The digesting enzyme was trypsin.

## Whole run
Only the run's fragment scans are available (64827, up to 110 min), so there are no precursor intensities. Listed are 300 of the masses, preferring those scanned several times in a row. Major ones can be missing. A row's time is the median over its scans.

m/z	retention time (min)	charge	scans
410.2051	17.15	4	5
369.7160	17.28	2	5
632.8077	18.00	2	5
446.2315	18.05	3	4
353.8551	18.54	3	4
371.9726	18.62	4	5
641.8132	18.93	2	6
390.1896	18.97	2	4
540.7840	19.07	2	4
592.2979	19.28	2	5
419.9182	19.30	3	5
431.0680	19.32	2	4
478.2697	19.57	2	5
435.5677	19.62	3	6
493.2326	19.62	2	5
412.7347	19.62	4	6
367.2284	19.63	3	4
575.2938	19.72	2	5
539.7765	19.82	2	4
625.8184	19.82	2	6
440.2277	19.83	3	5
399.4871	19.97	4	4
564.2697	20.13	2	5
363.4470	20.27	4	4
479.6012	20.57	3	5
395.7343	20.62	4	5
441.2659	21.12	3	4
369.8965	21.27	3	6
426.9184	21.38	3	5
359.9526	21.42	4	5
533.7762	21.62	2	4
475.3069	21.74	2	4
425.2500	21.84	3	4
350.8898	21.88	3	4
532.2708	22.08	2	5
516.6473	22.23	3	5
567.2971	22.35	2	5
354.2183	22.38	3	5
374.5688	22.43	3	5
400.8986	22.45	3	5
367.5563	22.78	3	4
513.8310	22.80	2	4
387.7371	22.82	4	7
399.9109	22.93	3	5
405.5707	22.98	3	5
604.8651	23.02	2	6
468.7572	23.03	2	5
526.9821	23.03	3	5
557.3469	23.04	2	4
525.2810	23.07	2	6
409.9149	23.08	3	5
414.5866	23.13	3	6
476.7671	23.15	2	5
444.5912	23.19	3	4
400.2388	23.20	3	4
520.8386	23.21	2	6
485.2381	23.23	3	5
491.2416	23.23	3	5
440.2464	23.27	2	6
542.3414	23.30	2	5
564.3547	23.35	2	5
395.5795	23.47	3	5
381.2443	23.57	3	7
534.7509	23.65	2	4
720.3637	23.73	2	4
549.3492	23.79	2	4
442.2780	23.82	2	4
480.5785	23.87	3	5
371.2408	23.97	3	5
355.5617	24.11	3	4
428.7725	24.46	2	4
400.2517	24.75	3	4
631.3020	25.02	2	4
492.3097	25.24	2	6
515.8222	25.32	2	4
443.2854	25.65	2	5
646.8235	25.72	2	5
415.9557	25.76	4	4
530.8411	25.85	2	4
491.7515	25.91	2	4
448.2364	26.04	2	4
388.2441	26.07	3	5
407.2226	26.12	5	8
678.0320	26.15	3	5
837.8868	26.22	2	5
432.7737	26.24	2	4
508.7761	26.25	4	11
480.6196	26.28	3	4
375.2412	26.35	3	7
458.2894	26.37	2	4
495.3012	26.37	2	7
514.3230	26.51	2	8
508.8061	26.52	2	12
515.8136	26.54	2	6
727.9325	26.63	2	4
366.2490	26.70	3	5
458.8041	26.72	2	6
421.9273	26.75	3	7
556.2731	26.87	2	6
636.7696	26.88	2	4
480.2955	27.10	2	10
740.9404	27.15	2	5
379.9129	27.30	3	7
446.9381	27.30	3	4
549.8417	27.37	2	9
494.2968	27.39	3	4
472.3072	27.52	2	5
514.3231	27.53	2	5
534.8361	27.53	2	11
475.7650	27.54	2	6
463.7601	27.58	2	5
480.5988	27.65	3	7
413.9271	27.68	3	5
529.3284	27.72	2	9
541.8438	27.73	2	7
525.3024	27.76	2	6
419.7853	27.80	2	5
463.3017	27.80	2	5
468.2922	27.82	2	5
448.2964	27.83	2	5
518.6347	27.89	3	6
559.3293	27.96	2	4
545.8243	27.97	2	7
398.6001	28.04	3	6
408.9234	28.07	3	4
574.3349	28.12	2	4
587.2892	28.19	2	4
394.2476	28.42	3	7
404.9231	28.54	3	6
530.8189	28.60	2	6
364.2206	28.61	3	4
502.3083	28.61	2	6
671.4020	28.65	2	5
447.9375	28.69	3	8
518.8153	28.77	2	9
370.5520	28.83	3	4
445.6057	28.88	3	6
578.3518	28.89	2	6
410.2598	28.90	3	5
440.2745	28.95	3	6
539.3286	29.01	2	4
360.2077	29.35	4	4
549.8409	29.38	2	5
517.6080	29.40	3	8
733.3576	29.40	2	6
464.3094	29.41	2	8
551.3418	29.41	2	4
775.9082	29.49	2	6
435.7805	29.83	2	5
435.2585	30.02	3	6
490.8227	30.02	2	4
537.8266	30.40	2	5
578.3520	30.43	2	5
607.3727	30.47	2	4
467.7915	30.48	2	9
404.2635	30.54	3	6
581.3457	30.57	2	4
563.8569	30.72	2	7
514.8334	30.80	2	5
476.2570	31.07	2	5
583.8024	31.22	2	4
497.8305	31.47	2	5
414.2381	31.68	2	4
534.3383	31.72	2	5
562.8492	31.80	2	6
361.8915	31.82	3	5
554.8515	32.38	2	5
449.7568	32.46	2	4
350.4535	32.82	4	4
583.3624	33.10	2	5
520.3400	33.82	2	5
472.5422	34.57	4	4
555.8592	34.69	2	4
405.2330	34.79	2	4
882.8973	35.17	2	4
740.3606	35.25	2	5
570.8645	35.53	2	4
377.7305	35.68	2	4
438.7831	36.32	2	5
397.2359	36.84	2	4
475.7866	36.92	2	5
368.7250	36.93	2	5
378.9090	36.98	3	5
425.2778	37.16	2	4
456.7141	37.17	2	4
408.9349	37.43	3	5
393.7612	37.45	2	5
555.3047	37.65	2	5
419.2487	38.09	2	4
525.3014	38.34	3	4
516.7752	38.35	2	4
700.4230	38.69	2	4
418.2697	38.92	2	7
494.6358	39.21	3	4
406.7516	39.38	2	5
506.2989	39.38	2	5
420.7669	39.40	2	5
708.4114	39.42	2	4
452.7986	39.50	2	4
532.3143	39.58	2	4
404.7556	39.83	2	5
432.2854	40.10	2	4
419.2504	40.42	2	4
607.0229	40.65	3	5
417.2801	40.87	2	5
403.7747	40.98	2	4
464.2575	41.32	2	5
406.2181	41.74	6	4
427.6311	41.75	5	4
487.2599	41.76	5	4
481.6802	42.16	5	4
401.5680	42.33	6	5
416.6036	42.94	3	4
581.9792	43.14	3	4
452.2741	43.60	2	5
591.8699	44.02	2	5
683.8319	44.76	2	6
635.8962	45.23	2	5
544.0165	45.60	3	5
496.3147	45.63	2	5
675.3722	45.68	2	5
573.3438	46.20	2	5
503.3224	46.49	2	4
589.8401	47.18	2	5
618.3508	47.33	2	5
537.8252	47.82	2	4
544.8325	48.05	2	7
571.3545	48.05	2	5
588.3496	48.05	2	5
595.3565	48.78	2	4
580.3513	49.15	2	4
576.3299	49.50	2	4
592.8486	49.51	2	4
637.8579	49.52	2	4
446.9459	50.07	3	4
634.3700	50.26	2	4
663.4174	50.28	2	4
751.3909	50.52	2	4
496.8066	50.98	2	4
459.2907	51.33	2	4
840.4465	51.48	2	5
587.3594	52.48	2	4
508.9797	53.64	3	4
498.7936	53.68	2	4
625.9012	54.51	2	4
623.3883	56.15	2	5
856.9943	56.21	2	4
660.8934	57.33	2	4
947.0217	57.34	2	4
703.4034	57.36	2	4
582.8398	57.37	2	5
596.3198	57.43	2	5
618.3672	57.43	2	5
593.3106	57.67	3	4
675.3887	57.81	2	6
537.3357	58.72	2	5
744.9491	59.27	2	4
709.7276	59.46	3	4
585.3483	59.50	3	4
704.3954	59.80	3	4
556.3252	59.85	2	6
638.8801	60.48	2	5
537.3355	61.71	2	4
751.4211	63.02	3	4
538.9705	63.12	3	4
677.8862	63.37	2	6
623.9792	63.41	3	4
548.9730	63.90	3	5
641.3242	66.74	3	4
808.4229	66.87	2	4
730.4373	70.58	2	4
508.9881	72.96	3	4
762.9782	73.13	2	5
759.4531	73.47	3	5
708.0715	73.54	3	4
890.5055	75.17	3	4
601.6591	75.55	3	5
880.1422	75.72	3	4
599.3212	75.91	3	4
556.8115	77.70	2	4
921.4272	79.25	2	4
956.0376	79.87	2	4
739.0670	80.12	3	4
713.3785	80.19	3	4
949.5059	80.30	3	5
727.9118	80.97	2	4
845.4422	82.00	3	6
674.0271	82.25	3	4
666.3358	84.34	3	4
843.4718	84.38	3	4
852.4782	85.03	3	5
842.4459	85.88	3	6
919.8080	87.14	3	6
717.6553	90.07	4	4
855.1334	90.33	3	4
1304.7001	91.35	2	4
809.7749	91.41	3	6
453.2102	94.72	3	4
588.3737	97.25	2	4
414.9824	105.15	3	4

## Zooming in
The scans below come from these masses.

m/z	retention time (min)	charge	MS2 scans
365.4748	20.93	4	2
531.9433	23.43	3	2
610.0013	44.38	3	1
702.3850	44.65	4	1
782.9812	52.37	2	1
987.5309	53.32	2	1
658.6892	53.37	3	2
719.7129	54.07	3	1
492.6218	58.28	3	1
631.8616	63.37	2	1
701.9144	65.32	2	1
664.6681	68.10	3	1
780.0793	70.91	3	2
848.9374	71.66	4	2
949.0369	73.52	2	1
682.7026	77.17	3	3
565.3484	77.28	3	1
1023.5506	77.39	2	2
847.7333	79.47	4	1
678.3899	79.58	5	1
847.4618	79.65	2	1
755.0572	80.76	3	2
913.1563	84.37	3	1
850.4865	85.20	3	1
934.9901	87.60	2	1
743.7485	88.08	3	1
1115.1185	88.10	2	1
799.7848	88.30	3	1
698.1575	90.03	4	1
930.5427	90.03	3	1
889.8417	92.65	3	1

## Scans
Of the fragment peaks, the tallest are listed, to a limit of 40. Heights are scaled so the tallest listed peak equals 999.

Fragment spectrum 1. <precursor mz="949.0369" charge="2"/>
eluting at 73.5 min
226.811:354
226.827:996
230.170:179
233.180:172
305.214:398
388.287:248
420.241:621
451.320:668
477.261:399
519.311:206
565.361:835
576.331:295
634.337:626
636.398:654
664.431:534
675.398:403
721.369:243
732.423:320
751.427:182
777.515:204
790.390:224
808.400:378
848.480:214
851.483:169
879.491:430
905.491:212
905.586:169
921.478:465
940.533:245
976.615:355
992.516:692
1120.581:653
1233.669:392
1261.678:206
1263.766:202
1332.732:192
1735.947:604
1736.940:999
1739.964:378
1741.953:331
Assignments: cleaved tag (305.214); y1 (451.320); b2 (477.261); b3 (576.331); y4 (636.398); b4 (675.398); b5 (732.423); y5 (751.427); y6 (848.480); b6 (879.491); y7 (905.491); parent-17(2+) (940.533); b10 (1261.678)
Best candidate: (+304.21)-GDVVGFLGPN(+0.98)GAGK(+304.21)
Confidence in the match: 95%
Lower-ranked matches: none found

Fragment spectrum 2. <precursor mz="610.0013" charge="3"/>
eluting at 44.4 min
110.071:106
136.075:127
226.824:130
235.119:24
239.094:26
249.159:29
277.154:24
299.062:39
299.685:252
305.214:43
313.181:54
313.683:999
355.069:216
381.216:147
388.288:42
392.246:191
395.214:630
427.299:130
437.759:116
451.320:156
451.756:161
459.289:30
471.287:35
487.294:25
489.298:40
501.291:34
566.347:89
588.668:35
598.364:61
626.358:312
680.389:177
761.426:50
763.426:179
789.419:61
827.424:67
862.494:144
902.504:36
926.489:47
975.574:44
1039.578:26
Assignments: H immonium (110.071); Y immonium (136.075); PH internal (235.119); YI-28 internal (249.159); YI internal (277.154); cleaved tag (305.214); b3(2+) (313.683); b1 (392.246); b4(2+) (395.214); y1 (451.320); b5(2+) (451.756); b2-18 (471.287); b2 (489.298); b6(2+) (501.291); y2 (566.347); parent-64(3+) (588.668); a3 (598.364); b3 (626.358); y3 (680.389); a4 (761.426); y4-64 (763.426); b4 (789.419); y4 (827.424); y5-64 (862.494); b5 (902.504); y5 (926.489); y6-64 (975.574); y6 (1039.578)
Best candidate: (+304.21)-SPHYIVM(+15.99)NDK(+304.21)
Confidence in the match: 99%
Lower-ranked matches: none found

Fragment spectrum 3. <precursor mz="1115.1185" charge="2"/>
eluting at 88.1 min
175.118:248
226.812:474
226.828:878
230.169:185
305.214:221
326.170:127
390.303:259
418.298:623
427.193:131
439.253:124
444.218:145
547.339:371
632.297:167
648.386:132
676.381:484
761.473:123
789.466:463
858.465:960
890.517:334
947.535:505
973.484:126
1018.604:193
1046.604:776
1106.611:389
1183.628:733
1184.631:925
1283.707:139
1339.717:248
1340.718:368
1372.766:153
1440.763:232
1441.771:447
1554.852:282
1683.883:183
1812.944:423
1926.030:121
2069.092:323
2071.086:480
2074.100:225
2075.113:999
Assignments: y1 (175.118); cleaved tag (305.214); PID internal (326.170); a1 (390.303); b1 (418.298); y4-17 (427.193); PIDI internal (439.253); y4 (444.218); b2 (547.339); y6 (632.297); a3 (648.386); b3 (676.381); a4 (761.473); b4 (789.466); y8 (858.465); b5 (890.517); b6 (947.535); y9 (973.484); a7 (1018.604); b7 (1046.604); parent-17(2+) (1106.611); y11 (1183.628); y11 isotope (1184.631); y13 (1339.717); y13 isotope (1340.718); y14 (1440.763)
Best candidate: (+304.21)-IEELTGVPIDIISTGPDR
Confidence in the match: 99%
Lower-ranked matches: none found

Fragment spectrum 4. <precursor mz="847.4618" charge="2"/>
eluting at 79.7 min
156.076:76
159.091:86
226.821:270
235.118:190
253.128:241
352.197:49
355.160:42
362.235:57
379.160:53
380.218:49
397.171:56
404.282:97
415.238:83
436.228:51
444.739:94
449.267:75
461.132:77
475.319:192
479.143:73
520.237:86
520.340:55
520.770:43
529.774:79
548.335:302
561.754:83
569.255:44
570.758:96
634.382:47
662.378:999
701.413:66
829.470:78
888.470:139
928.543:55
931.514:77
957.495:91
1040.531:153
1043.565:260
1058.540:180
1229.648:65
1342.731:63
Assignments: y1 (156.076); W immonium (159.091); y2-18 (235.118); y2 (253.128); y3 (352.197); PEQ internal (355.160); b1 (404.282); b2 (475.319); PEQVD internal (569.255); b4 (701.413); b5 (829.470); b6 (928.543); b7 (1043.565); b8 (1229.648); b9 (1342.731)
Best candidate: (+304.21)-VAPEQVDWIVPH
Confidence in the match: 99%
Lower-ranked matches: none found

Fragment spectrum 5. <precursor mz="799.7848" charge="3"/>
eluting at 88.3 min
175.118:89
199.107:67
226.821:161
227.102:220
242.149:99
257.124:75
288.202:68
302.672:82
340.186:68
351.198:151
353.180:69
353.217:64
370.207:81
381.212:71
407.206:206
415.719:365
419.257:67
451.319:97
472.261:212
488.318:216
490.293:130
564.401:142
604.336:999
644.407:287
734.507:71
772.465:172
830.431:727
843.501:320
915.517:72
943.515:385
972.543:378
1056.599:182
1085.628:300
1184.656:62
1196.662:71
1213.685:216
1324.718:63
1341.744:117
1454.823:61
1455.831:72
Assignments: y1 (175.118); PE-28 internal (199.107); PE internal (227.102); LQ internal (242.149); QQ internal (257.124); y2 (288.202); PEI internal (340.186); LQQ internal (370.207); b1 (419.257); y4 (488.318); b2 (490.293); b3 (604.336); y6 (644.407); y7 (772.465); b5 (830.431); y8 (843.501); a6 (915.517); b6 (943.515); y9 (972.543); b7 (1056.599); y10 (1085.628); b8 (1184.656); y11-17 (1196.662); y11 (1213.685); y12-17 (1324.718); y12 (1341.744); y13 (1454.823); y13 isotope (1455.831)
Best candidate: (+304.21)-NANPEILQQLEAQGVSILR
Confidence in the match: 99%
Lower-ranked matches: none found

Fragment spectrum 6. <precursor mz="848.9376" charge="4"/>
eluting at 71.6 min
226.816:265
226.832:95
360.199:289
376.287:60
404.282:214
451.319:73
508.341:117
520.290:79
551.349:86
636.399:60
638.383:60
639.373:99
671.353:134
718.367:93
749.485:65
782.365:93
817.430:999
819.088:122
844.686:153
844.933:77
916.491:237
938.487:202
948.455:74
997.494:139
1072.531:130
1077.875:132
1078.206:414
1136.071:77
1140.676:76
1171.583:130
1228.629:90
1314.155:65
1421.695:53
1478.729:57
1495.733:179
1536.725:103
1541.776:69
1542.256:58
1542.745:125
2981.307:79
Assignments: y3 (360.199); a1 (376.287); b1 (404.282); b2 (551.349); b3 (638.383); y9(2+) (671.353); y19(3+) (819.088); parent-17(4+) (844.686); parent-17(4+) isotope (844.933); b6 (938.487); y17(2+) (1136.071); y18(2+) (1171.583); y21(2+) (1314.155); y23(2+) (1421.695)
Best candidate: (+304.21)-VFSQGDIASFTPRPEDGK(+304.21)TFEDNAR
Confidence in the match: 90%
Lower-ranked matches: none found

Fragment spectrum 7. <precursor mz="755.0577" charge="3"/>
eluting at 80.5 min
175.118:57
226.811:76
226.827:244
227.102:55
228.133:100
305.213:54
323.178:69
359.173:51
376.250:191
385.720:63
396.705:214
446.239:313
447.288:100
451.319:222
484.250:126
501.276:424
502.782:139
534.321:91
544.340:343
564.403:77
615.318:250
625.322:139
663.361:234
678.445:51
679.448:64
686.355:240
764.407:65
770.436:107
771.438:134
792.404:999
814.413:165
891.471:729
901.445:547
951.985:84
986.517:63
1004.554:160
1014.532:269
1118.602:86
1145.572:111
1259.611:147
Assignments: y1 (175.118); IN internal (228.133); cleaved tag (305.213); INM internal (359.173); b1 (376.250); b2 (447.288); y4-17 (484.250); y4 (501.276); b3 (534.321); y5 (615.318); b4 (663.361); y6 (686.355); a5 (764.407); b5 (792.404); y7 (814.413); b6 (891.471); y8 (901.445); b7 (1004.554); y9 (1014.532); b8 (1118.602); y10 (1145.572); y11 (1259.611)
Best candidate: (+304.21)-AASEEVINMLSQANPQTR
Confidence in the match: 99%
Lower-ranked matches: none found

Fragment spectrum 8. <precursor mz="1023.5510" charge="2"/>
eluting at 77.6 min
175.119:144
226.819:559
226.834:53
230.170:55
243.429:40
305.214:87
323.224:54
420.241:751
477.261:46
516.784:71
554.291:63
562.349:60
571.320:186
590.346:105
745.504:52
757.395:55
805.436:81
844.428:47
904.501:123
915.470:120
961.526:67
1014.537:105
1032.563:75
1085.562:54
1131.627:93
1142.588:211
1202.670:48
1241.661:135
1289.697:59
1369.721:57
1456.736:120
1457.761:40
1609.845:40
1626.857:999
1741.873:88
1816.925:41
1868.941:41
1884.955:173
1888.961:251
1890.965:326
Assignments: y1 (175.119); cleaved tag (305.214); b1 (420.241); b2 (477.261); y5-17 (554.291); a3 (562.349); y5 (571.320); b3 (590.346); y6 (757.395); b5 (805.436); y7 (844.428); b6 (904.501); y8 (915.470); b7 (961.526); y9 (1014.537); b8 (1032.563); y10 (1085.562); b9 (1131.627); y11 (1142.588); b10 (1202.670); y12 (1241.661); b11 (1289.697); y13 (1369.721); y14 (1456.736); b12-18 (1457.761); y16-17 (1609.845); y16 (1626.857)
Best candidate: (+304.21)-N(+0.98)GISQVGAVASWPIADR
Confidence in the match: 99%
Lower-ranked matches: none found

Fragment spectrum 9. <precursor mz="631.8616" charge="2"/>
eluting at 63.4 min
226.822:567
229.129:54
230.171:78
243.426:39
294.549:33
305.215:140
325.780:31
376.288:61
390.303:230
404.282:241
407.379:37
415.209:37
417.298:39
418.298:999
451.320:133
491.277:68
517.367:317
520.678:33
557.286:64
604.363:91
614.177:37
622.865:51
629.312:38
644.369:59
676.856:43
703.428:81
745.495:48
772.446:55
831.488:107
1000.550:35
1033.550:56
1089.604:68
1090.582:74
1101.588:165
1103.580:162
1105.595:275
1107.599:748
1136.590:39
Assignments: y2-17 (229.129); cleaved tag (305.215); y3-17 (415.209); b2 (491.277); b3 (604.363); b4 (703.428); y6 (772.446); b5 (831.488)
Best candidate: (+304.21)-GELVQWAR
Confidence in the match: 75%
Lower-ranked matches: another sequence or form - 25%

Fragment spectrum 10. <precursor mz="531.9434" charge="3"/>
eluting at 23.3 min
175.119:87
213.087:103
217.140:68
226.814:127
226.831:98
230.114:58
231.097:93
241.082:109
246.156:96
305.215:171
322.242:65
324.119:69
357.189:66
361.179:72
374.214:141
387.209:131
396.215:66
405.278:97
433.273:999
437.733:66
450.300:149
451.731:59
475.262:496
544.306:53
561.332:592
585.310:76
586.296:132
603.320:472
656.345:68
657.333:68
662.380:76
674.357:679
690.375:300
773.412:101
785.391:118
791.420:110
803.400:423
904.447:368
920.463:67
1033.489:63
Assignments: y1 (175.119); ET-18 internal (213.087); QT internal (230.114); ET internal (231.097); y2 (246.156); cleaved tag (305.215); y3-17 (357.189); y3 (374.214); a1 (405.278); b1 (433.273); y4 (475.262); b2-17 (544.306); b2 (561.332); y5-18 (585.310); y5-17 (586.296); y5 (603.320); y6-18 (656.345); y6-17 (657.333); a3 (662.380); y6 (674.357); b3 (690.375); b4-18 (773.412); y7-18 (785.391); b4 (791.420); y7 (803.400); y8 (904.447); b5 (920.463); y9 (1033.489)
Best candidate: (+304.21)-QQETEAQTQAR
Confidence in the match: 99%
Lower-ranked matches: none found

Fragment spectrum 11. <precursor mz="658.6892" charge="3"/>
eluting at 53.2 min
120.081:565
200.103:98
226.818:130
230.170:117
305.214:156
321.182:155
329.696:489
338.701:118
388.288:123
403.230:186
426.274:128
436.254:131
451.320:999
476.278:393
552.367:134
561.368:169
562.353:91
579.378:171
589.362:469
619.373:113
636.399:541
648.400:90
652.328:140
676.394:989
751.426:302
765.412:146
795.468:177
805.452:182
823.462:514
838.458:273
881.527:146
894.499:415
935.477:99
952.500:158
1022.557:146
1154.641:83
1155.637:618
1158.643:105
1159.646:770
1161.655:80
Assignments: F immonium (120.081); AQ internal (200.103); cleaved tag (305.214); y1 (451.320); b2 (476.278); a3 (561.368); y2-17 (562.353); y2 (579.378); b3 (589.362); y3-17 (619.373); y3 (636.399); a4 (648.400); b4 (676.394); y4 (751.426); a5 (795.468); b5-18 (805.452); b5 (823.462); y5 (838.458); b6 (894.499); y6-17 (935.477); y6 (952.500); b7 (1022.557)
Best candidate: (+304.21)-GNLSFAQNSDGQK(+304.21)
Confidence in the match: 99%
Lower-ranked matches: none found

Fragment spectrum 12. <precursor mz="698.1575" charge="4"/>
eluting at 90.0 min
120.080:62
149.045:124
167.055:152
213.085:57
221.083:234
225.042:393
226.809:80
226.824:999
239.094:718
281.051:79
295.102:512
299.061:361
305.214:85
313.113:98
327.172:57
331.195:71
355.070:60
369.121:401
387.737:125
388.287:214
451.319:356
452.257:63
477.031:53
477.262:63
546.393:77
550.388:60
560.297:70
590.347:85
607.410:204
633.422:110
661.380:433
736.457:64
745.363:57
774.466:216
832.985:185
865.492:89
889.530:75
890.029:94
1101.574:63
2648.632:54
Assignments: F immonium (120.080); cleaved tag (305.214); y1 (451.319); b2 (477.262); y2 (550.388); b3 (590.347); y3 (607.410); SLK(+304.21) internal (633.422); b4 (661.380); y4 (736.457); b5 (774.466); b10(2+) (832.985); y5 (865.492); b11(2+) (889.530); b11(2+) isotope (890.029); b8-18 (1101.574)
Best candidate: (+304.21)-GDLALEESLK(+304.21)LFEEGVK(+304.21)
Confidence in the match: 99%
Lower-ranked matches: none found

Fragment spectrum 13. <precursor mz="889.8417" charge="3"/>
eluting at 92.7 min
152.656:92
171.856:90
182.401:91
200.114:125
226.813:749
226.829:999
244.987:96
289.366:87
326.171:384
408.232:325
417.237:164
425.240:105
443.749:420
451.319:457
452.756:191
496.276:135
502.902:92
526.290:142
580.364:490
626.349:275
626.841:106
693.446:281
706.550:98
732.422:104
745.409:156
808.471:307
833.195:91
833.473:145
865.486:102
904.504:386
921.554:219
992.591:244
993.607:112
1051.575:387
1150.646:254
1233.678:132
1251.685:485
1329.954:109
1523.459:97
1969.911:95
Assignments: PVE internal (326.171); PVEV internal (425.240); y1 (451.319); PVEVA internal (496.276); y2 (580.364); y3 (693.446); b4 (732.422); y4 (808.471); b5 (833.473); b6 (904.504); y5 (921.554); y6 (992.591); b7 (1051.575); b8 (1150.646); b9-18 (1233.678); b9 (1251.685)
Best candidate: (+304.21)-LEGQTAFVTPVEVALDLEK(+304.21)
Confidence in the match: 99%
Lower-ranked matches: none found

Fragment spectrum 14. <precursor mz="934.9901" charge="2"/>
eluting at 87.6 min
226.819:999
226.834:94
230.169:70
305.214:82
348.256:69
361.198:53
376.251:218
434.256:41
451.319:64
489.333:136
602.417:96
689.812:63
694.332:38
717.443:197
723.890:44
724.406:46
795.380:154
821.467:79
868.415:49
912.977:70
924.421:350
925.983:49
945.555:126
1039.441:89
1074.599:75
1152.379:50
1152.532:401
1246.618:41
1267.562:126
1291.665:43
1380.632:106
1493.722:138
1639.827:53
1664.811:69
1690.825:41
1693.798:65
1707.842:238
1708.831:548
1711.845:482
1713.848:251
Assignments: cleaved tag (305.214); a1 (348.256); y2 (361.198); b1 (376.251); b2 (489.333); b3 (602.417); y5 (694.332); b4 (717.443); y6 (795.380); y7 (924.421); parent-18(2+) (925.983); b6 (945.555); y8 (1039.441); b7 (1074.599); y9 (1152.532); y10 (1267.562); y11 (1380.632); y12 (1493.722)
Best candidate: (+304.21)-ALLDIDETMTTWR
Confidence in the match: 99%
Lower-ranked matches: none found

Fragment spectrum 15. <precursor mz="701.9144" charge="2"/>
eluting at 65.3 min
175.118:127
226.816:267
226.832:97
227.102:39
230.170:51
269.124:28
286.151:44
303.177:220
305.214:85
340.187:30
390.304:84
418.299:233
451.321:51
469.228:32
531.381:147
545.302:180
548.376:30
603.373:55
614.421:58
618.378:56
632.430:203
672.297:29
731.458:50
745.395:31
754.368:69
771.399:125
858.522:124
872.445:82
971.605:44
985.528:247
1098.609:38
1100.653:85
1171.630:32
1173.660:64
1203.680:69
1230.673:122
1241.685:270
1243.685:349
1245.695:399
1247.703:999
Assignments: y1 (175.118); y2-17 (286.151); y2 (303.177); cleaved tag (305.214); PEL internal (340.187); a1 (390.304); b1 (418.299); PELE internal (469.228); b2 (531.381); y4 (545.302); b3-18 (614.421); b3 (632.430); y6-17 (754.368); y6 (771.399); b5 (858.522); y7 (872.445); b6 (971.605); y8 (985.528); b7 (1100.653)
Best candidate: (+304.21)-ILTPELEQR
Confidence in the match: 99%
Lower-ranked matches: none found

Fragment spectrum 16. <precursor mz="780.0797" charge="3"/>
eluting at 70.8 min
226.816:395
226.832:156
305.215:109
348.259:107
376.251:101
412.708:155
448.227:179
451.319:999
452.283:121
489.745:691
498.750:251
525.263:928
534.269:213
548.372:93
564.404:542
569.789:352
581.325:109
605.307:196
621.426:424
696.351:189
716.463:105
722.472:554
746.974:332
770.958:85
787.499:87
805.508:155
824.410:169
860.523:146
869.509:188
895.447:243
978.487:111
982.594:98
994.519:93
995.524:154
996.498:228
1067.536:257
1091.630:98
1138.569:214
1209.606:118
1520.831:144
Assignments: cleaved tag (305.215); y1 (451.319); b1 (452.283); y2 (564.404); b2 (581.325); y3 (621.426); b3 (696.351); y4 (722.472); y5-64 (805.508); b4 (824.410); y5 (869.509); b5 (895.447); b6-18 (978.487); y6 (982.594); b6 (996.498); b7 (1067.536); b8 (1138.569); b9 (1209.606)
Best candidate: (+304.21)-FEDQATAAAM(+15.99)LM(+15.99)TGIK(+304.21)
Confidence in the match: 99%
Lower-ranked matches: none found

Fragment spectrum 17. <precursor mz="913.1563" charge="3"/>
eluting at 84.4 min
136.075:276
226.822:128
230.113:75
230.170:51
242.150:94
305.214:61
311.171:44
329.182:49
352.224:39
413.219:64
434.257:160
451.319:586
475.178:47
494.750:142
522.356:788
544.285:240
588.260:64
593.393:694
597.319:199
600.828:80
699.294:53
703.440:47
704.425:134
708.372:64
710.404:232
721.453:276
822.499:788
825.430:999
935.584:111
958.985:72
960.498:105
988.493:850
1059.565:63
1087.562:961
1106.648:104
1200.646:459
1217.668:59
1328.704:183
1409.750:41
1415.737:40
Assignments: Y immonium (136.075); TQ internal (230.113); LQ internal (242.150); cleaved tag (305.214); LQS-18 internal (311.171); LQS internal (329.182); b1 (434.257); y1 (451.319); y2 (522.356); y3 (593.393); b2 (597.319); y4-18 (703.440); y4-17 (704.425); b3 (710.404); y4 (721.453); y5 (822.499); b4 (825.430); y6 (935.584); a5 (960.498); b5 (988.493); a6 (1059.565); b6 (1087.562); y8 (1106.648); b7 (1200.646); b8 (1328.704); y11 (1409.750); b9 (1415.737)
Best candidate: (+304.21)-EYIDYVLQSSEGNITQAAK(+304.21)
Confidence in the match: 99%
Lower-ranked matches: none found

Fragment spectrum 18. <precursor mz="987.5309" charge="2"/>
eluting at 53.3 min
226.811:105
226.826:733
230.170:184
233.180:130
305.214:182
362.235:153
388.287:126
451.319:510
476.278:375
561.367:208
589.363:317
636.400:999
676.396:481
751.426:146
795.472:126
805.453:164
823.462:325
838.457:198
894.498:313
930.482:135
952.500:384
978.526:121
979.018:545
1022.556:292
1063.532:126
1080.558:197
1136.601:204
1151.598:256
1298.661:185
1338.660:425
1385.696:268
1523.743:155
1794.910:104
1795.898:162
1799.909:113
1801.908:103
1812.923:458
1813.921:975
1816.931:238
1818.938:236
Same neutral mass as scan 11, at another charge and at about the same time. Shared peaks include that scan's b5, b6, b7, y1, y3, y4, y5 and y6.
Assignments: cleaved tag (305.214); b1 (362.235); y1 (451.319); b2 (476.278); a3 (561.367); b3 (589.363); y3 (636.400); b4 (676.396); y4 (751.426); a5 (795.472); b5-18 (805.453); b5 (823.462); y5 (838.457); b6 (894.498); y6 (952.500); parent-18(2+) (978.526); parent-17(2+) (979.018); b7 (1022.556); y7-17 (1063.532); y7 (1080.558); b8 (1136.601); y8 (1151.598); y9 (1298.661); b10 (1338.660); y10 (1385.696); b12 (1523.743)
Best candidate: (+304.21)-GNLSFAQNSDGQK(+304.21)
Confidence in the match: 99%
Lower-ranked matches: none found

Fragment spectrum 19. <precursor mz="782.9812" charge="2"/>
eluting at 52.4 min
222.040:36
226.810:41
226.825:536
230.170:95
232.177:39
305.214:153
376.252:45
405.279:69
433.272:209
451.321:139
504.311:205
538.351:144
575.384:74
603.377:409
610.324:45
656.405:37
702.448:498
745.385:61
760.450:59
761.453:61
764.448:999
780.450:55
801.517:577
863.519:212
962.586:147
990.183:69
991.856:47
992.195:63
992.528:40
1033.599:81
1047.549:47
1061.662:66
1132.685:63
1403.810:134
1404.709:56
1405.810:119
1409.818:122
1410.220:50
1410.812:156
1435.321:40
Assignments: cleaved tag (305.214); a1 (405.279); b1 (433.272); y1 (451.321); b2 (504.311); y2 (538.351); a3 (575.384); b3 (603.377); b4 (702.448); y4 (764.448); b5 (801.517); y5 (863.519); y6 (962.586); y7 (1061.662); y8 (1132.685)
Best candidate: (+304.21)-QAVVVPESK(+304.21)
Confidence in the match: 99%
Lower-ranked matches: none found

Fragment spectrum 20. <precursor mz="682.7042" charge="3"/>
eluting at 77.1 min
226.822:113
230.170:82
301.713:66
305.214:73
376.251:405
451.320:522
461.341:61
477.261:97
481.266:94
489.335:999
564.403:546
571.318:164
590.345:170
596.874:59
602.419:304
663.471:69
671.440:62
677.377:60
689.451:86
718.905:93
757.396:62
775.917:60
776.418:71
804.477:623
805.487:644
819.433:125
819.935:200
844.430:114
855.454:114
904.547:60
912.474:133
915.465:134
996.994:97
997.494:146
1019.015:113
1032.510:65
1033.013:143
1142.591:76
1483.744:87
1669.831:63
Same neutral mass as scan 8, at another charge. Recurring here: that scan's b2, b3, y5, y6, y7, y8 and y11.
Assignments: cleaved tag (305.214); b2 (477.261); y5 (571.318); b3 (590.345); b4 (677.377); y6 (757.396); y15-18(2+) (776.418); y7 (844.430); y8 (915.465); y11 (1142.591)
Best candidate: (+304.21)-N(+0.98)GISQVGAVASWPIADR
Confidence in the match: 95%
Lower-ranked matches: none found

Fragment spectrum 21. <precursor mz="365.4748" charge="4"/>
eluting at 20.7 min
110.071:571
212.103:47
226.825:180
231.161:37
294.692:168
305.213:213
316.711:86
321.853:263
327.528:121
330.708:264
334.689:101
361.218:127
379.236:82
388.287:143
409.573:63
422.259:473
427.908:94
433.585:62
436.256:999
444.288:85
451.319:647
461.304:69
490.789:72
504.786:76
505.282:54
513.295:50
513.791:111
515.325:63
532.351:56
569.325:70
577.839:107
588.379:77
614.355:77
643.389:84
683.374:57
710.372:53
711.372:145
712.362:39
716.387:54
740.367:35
Assignments: H immonium (110.071); PN internal (212.103); b1(2+) (231.161); y2(2+) (294.692); cleaved tag (305.213); b3(2+) (330.708); parent-17(4+) (361.218); b4(2+) (379.236); b5(2+) (436.256); y1 (451.319); b6(2+) (504.786); b2-17 (515.325); b2 (532.351); y2 (588.379); b3-17 (643.389)
Best candidate: (+304.21)-RAQPNHK(+304.21)
Confidence in the match: 99%
Lower-ranked matches: none found

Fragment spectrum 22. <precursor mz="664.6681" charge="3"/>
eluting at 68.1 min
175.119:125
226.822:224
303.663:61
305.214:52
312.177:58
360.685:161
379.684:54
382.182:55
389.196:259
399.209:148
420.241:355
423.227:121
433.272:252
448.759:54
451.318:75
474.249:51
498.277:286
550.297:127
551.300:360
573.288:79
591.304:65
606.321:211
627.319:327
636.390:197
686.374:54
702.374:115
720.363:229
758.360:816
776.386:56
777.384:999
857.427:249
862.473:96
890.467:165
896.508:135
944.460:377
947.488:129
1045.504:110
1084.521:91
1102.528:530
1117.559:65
Assignments: y1 (175.119); cleaved tag (305.214); y2 (312.177); y6(2+) (379.684); y3-17 (382.182); y3 (399.209); b1 (420.241); y4 (498.277); b2 (606.321); y5 (627.319); b3 (720.363); y6 (758.360); b4 (777.384); y7 (857.427); a5 (862.473); b5 (890.467); y8 (944.460); b6 (947.488); y9 (1045.504); y10-18 (1084.521); y10 (1102.528); b8-18 (1117.559)
Best candidate: (+304.21)-DWNGLGTSVMEVSHR
Confidence in the match: 99%
Lower-ranked matches: none found

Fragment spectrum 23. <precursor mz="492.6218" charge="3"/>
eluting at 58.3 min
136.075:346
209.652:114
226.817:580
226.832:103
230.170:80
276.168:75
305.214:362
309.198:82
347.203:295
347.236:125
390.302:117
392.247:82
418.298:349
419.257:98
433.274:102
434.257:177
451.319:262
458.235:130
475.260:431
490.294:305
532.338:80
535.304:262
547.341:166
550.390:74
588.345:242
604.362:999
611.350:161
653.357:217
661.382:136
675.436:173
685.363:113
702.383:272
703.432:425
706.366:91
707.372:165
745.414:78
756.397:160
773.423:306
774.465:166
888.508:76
Assignments: y2 (276.168); cleaved tag (305.214); y3 (347.203); a1 (390.302); b1 (418.298); y4-17 (458.235); y4 (475.260); b2 (547.341); y5 (588.345); b3 (604.362); a4 (675.436); y6-17 (685.363); y6 (702.383); b4 (703.432); y7-17 (756.397); y7 (773.423); b5 (774.465); b6 (888.508)
Best candidate: (+304.21)-IEGVANLQATR
Confidence in the match: 99%
Lower-ranked matches: none found

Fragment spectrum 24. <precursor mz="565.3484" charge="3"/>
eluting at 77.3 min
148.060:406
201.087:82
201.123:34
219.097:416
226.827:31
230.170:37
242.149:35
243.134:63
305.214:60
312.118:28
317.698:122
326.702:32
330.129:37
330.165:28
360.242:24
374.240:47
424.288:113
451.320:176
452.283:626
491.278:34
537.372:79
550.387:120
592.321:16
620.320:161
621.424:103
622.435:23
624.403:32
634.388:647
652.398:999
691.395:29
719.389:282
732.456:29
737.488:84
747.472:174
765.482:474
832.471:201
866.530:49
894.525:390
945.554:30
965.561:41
Assignments: cleaved tag (305.214); y1 (451.320); b2 (491.278); y2 (550.387); a3 (592.321); b3 (620.320); y3 (621.424); a4 (691.395); b4 (719.389); y4-17 (732.456); b5 (832.471); b6 (945.554)
Best candidate: (+304.21)-ADEVLLQAVK(+304.21)
Confidence in the match: 99%
Lower-ranked matches: none found

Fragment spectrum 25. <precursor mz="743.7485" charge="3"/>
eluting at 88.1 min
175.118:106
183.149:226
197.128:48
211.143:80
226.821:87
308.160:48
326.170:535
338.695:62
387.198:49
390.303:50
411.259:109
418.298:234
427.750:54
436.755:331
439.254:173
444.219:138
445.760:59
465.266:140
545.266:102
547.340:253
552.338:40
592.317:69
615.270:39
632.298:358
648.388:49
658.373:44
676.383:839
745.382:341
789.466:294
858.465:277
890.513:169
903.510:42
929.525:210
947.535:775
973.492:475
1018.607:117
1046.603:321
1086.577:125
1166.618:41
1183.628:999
Same neutral mass as scan 3, at another charge and at about the same time. The peaks in common include that scan's b6, b7, y1, y4, y6, y8, y9 and y11.
Assignments: y1 (175.118); PI-28 internal (183.149); VP internal (197.128); PI internal (211.143); PID internal (326.170); y3 (387.198); a1 (390.303); b1 (418.298); PIDI internal (439.254); y4 (444.219); y5 (545.266); b2 (547.340); PIDII internal (552.338); y11(2+) (592.317); y6-17 (615.270); y6 (632.298); a3 (648.388); b3-18 (658.373); b3 (676.383); y7 (745.382); b4 (789.466); y8 (858.465); b5 (890.513); b6-18 (929.525); b6 (947.535); y9 (973.492); a7 (1018.607); b7 (1046.603); y10 (1086.577); y11 (1183.628)
Best candidate: (+304.21)-IEELTGVPIDIISTGPDR
Confidence in the match: 99%
Lower-ranked matches: none found

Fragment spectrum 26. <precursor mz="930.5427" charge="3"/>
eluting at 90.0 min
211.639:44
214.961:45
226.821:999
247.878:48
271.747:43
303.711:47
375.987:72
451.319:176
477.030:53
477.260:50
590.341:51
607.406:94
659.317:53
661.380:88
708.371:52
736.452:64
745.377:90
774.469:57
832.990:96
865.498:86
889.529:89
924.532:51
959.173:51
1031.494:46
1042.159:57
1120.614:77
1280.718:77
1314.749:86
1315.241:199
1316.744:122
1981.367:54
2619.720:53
Same neutral mass as scan 12, at another charge and at about the same time. Shared peaks include that scan's b4, b5, b10(2+), b11(2+), y1, y3, y4 and y5.
Assignments: y1 (451.319); b2 (477.260); b3 (590.341); y3 (607.406); b4 (661.380); y4 (736.452); b5 (774.469); b10(2+) (832.990); y5 (865.498); b11(2+) (889.529); parent-18(3+) (924.532); b15(2+) (1120.614)
Best candidate: (+304.21)-GDLALEESLK(+304.21)LFEEGVK(+304.21)
Confidence in the match: 99%
Lower-ranked matches: none found

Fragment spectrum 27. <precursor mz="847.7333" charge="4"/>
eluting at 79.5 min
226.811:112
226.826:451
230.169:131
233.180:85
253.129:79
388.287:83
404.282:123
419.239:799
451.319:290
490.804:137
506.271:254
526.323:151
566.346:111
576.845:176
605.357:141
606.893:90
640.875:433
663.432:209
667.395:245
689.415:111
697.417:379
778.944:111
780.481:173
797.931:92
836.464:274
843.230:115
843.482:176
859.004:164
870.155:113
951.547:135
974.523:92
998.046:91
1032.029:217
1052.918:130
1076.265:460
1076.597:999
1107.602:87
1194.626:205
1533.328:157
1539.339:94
Assignments: y1 (451.319); b3(2+) (490.804); b4(2+) (526.323); y2 (566.346); b5(2+) (576.845); b6(2+) (605.357); y5(2+) (606.893); b7(2+) (640.875); y6(2+) (663.432); y3 (667.395); b8(2+) (697.417); b9(2+) (778.944); y4 (780.481); b10(2+) (836.464); parent-18(4+) (843.230); parent-17(4+) (843.482); y9(2+) (859.004); b15(3+) (870.155); b12(2+) (974.523); y11(2+) (998.046); b13(2+) (1032.029)
Best candidate: (+304.21)-K(+304.21)NEATGALYDFEDIK(+304.21)LTDK(+304.21)
Confidence in the match: 99%
Lower-ranked matches: none found

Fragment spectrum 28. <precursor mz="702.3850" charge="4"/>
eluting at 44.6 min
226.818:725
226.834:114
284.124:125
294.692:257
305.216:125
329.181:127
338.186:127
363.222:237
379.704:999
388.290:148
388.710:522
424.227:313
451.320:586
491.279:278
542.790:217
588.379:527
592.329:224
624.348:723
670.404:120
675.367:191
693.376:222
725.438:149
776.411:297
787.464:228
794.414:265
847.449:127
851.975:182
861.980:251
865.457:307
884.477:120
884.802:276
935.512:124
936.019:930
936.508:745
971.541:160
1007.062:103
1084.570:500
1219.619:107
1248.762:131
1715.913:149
Assignments: PAD internal (284.124); y2(2+) (294.692); cleaved tag (305.216); y3(2+) (363.222); y1 (451.320); b2 (491.279); y6(2+) (542.790); y2 (588.379); b3 (592.329); y11(3+) (624.348); b4-18 (675.367); b4 (693.376); y3 (725.438); b5-18 (776.411); PADAK(+304.21) internal (787.464); b5 (794.414); b6-18 (847.449); y9(2+) (851.975); b12(2+) (861.980); b6 (865.457); y11(2+) (936.019); b7 (936.508); y12(2+) (971.541); y13(2+) (1007.062); y6 (1084.570); b10 (1219.619)
Best candidate: (+304.21)-ADTTTAAPADAK(+304.21)PMMHHK(+304.21)
Confidence in the match: 99%
Lower-ranked matches: none found

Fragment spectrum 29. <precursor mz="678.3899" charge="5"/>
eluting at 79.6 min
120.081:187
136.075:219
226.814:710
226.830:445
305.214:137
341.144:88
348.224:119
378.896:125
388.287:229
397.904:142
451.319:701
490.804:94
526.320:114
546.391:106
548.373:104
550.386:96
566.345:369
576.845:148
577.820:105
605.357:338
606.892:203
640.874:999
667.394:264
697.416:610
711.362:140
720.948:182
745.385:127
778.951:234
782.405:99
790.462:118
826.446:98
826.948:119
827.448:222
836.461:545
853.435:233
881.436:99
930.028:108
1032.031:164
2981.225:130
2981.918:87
Same neutral mass as scan 27, at another charge and at about the same time. Shared peaks include that scan's b8(2+), b9(2+), b10(2+), b13(2+), y1, y2, y3 and y5(2+).
Assignments: F immonium (120.081); Y immonium (136.075); cleaved tag (305.214); y1 (451.319); b3(2+) (490.804); b4(2+) (526.320); IK(+304.21) internal (546.391); y2 (566.345); b5(2+) (576.845); b6(2+) (605.357); y5(2+) (606.892); b7(2+) (640.874); y3 (667.394); b8(2+) (697.416); y7(2+) (720.948); b9(2+) (778.951); EDIK(+304.21) internal (790.462); b10-18(2+) (827.448); b10(2+) (836.461); b13(2+) (1032.031)
Best candidate: (+304.21)-K(+304.21)NEATGALYDFEDIK(+304.21)LTDK(+304.21)
Confidence in the match: 99%
Lower-ranked matches: none found

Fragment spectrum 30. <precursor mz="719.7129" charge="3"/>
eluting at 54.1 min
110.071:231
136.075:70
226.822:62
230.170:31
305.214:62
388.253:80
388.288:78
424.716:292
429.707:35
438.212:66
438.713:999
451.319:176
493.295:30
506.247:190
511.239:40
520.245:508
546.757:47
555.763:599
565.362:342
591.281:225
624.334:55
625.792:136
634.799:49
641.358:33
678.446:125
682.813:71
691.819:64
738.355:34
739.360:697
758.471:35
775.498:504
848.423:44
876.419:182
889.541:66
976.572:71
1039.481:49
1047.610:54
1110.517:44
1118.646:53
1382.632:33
Assignments: H immonium (110.071); Y immonium (136.075); cleaved tag (305.214); y4(2+) (388.253); b5-18(2+) (429.707); b5(2+) (438.713); y1 (451.319); b2 (493.295); b6-18(2+) (511.239); b6(2+) (520.245); b7-18(2+) (546.757); b7(2+) (555.763); y2 (565.362); b8(2+) (591.281); b3 (624.334); b9-18(2+) (625.792); b9(2+) (634.799); y9(2+) (641.358); y3 (678.446); b10-18(2+) (682.813); b10(2+) (691.819); b4 (739.360); y4-17 (758.471); y4 (775.498); a5 (848.423); b5 (876.419); y5 (889.541); y6 (976.572); b6 (1039.481); y7 (1047.610); b7 (1110.517); y8 (1118.646); b10 (1382.632)
Best candidate: (+304.21)-STMDHYAASNPLNK(+304.21)
Confidence in the match: 99%
Lower-ranked matches: none found

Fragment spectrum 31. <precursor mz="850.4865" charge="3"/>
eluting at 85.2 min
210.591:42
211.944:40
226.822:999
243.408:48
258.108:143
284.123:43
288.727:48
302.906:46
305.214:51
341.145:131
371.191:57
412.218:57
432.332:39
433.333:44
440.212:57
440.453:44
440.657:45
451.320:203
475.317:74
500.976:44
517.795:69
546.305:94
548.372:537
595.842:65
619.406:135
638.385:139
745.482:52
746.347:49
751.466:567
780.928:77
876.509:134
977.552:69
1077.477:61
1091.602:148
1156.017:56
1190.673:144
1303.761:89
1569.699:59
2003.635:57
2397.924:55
Assignments: QE internal (258.108); PEG internal (284.123); cleaved tag (305.214); PEGG internal (341.145); IQE internal (371.191); PEGGV internal (440.212); y1 (451.320); b2 (475.317); y2 (548.372); y3 (619.406); b3 (638.385); b4 (751.466); y6 (876.509); b6 (977.552); b8 (1091.602); b9 (1190.673); b10 (1303.761)
Best candidate: (+304.21)-GIYLPEGGVIQEIGAEAPK(+304.21)
Confidence in the match: 99%
Lower-ranked matches: none found

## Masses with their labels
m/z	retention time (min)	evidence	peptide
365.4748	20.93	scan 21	(+304.21)-RAQPNHK(+304.21)
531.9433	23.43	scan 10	(+304.21)-QQETEAQTQAR
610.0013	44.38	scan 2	(+304.21)-SPHYIVM(+15.99)NDK(+304.21)
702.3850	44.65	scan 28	(+304.21)-ADTTTAAPADAK(+304.21)PMMHHK(+304.21)
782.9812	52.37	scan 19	(+304.21)-QAVVVPESK(+304.21)
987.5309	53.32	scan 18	(+304.21)-GNLSFAQNSDGQK(+304.21)
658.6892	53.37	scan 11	(+304.21)-GNLSFAQNSDGQK(+304.21)
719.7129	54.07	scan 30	(+304.21)-STMDHYAASNPLNK(+304.21)
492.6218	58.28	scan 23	(+304.21)-IEGVANLQATR
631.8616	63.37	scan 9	(+304.21)-GELVQWAR (uncertain)
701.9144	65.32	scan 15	(+304.21)-ILTPELEQR
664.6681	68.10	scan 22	(+304.21)-DWNGLGTSVMEVSHR
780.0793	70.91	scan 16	(+304.21)-FEDQATAAAM(+15.99)LM(+15.99)TGIK(+304.21)
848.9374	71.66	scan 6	(+304.21)-VFSQGDIASFTPRPEDGK(+304.21)TFEDNAR
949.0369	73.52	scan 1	(+304.21)-GDVVGFLGPN(+0.98)GAGK(+304.21)
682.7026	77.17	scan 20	(+304.21)-N(+0.98)GISQVGAVASWPIADR
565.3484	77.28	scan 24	(+304.21)-ADEVLLQAVK(+304.21)
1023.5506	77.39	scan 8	(+304.21)-N(+0.98)GISQVGAVASWPIADR
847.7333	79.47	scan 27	(+304.21)-K(+304.21)NEATGALYDFEDIK(+304.21)LTDK(+304.21)
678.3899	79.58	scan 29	(+304.21)-K(+304.21)NEATGALYDFEDIK(+304.21)LTDK(+304.21)
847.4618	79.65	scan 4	(+304.21)-VAPEQVDWIVPH
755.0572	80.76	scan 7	(+304.21)-AASEEVINMLSQANPQTR
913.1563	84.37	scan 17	(+304.21)-EYIDYVLQSSEGNITQAAK(+304.21)
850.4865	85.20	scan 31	(+304.21)-GIYLPEGGVIQEIGAEAPK(+304.21)
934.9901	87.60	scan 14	(+304.21)-ALLDIDETMTTWR
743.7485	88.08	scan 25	(+304.21)-IEELTGVPIDIISTGPDR
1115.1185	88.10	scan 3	(+304.21)-IEELTGVPIDIISTGPDR
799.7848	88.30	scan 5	(+304.21)-NANPEILQQLEAQGVSILR
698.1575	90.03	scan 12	(+304.21)-GDLALEESLK(+304.21)LFEEGVK(+304.21)
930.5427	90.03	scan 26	(+304.21)-GDLALEESLK(+304.21)LFEEGVK(+304.21)
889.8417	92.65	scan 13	(+304.21)-LEGQTAFVTPVEVALDLEK(+304.21)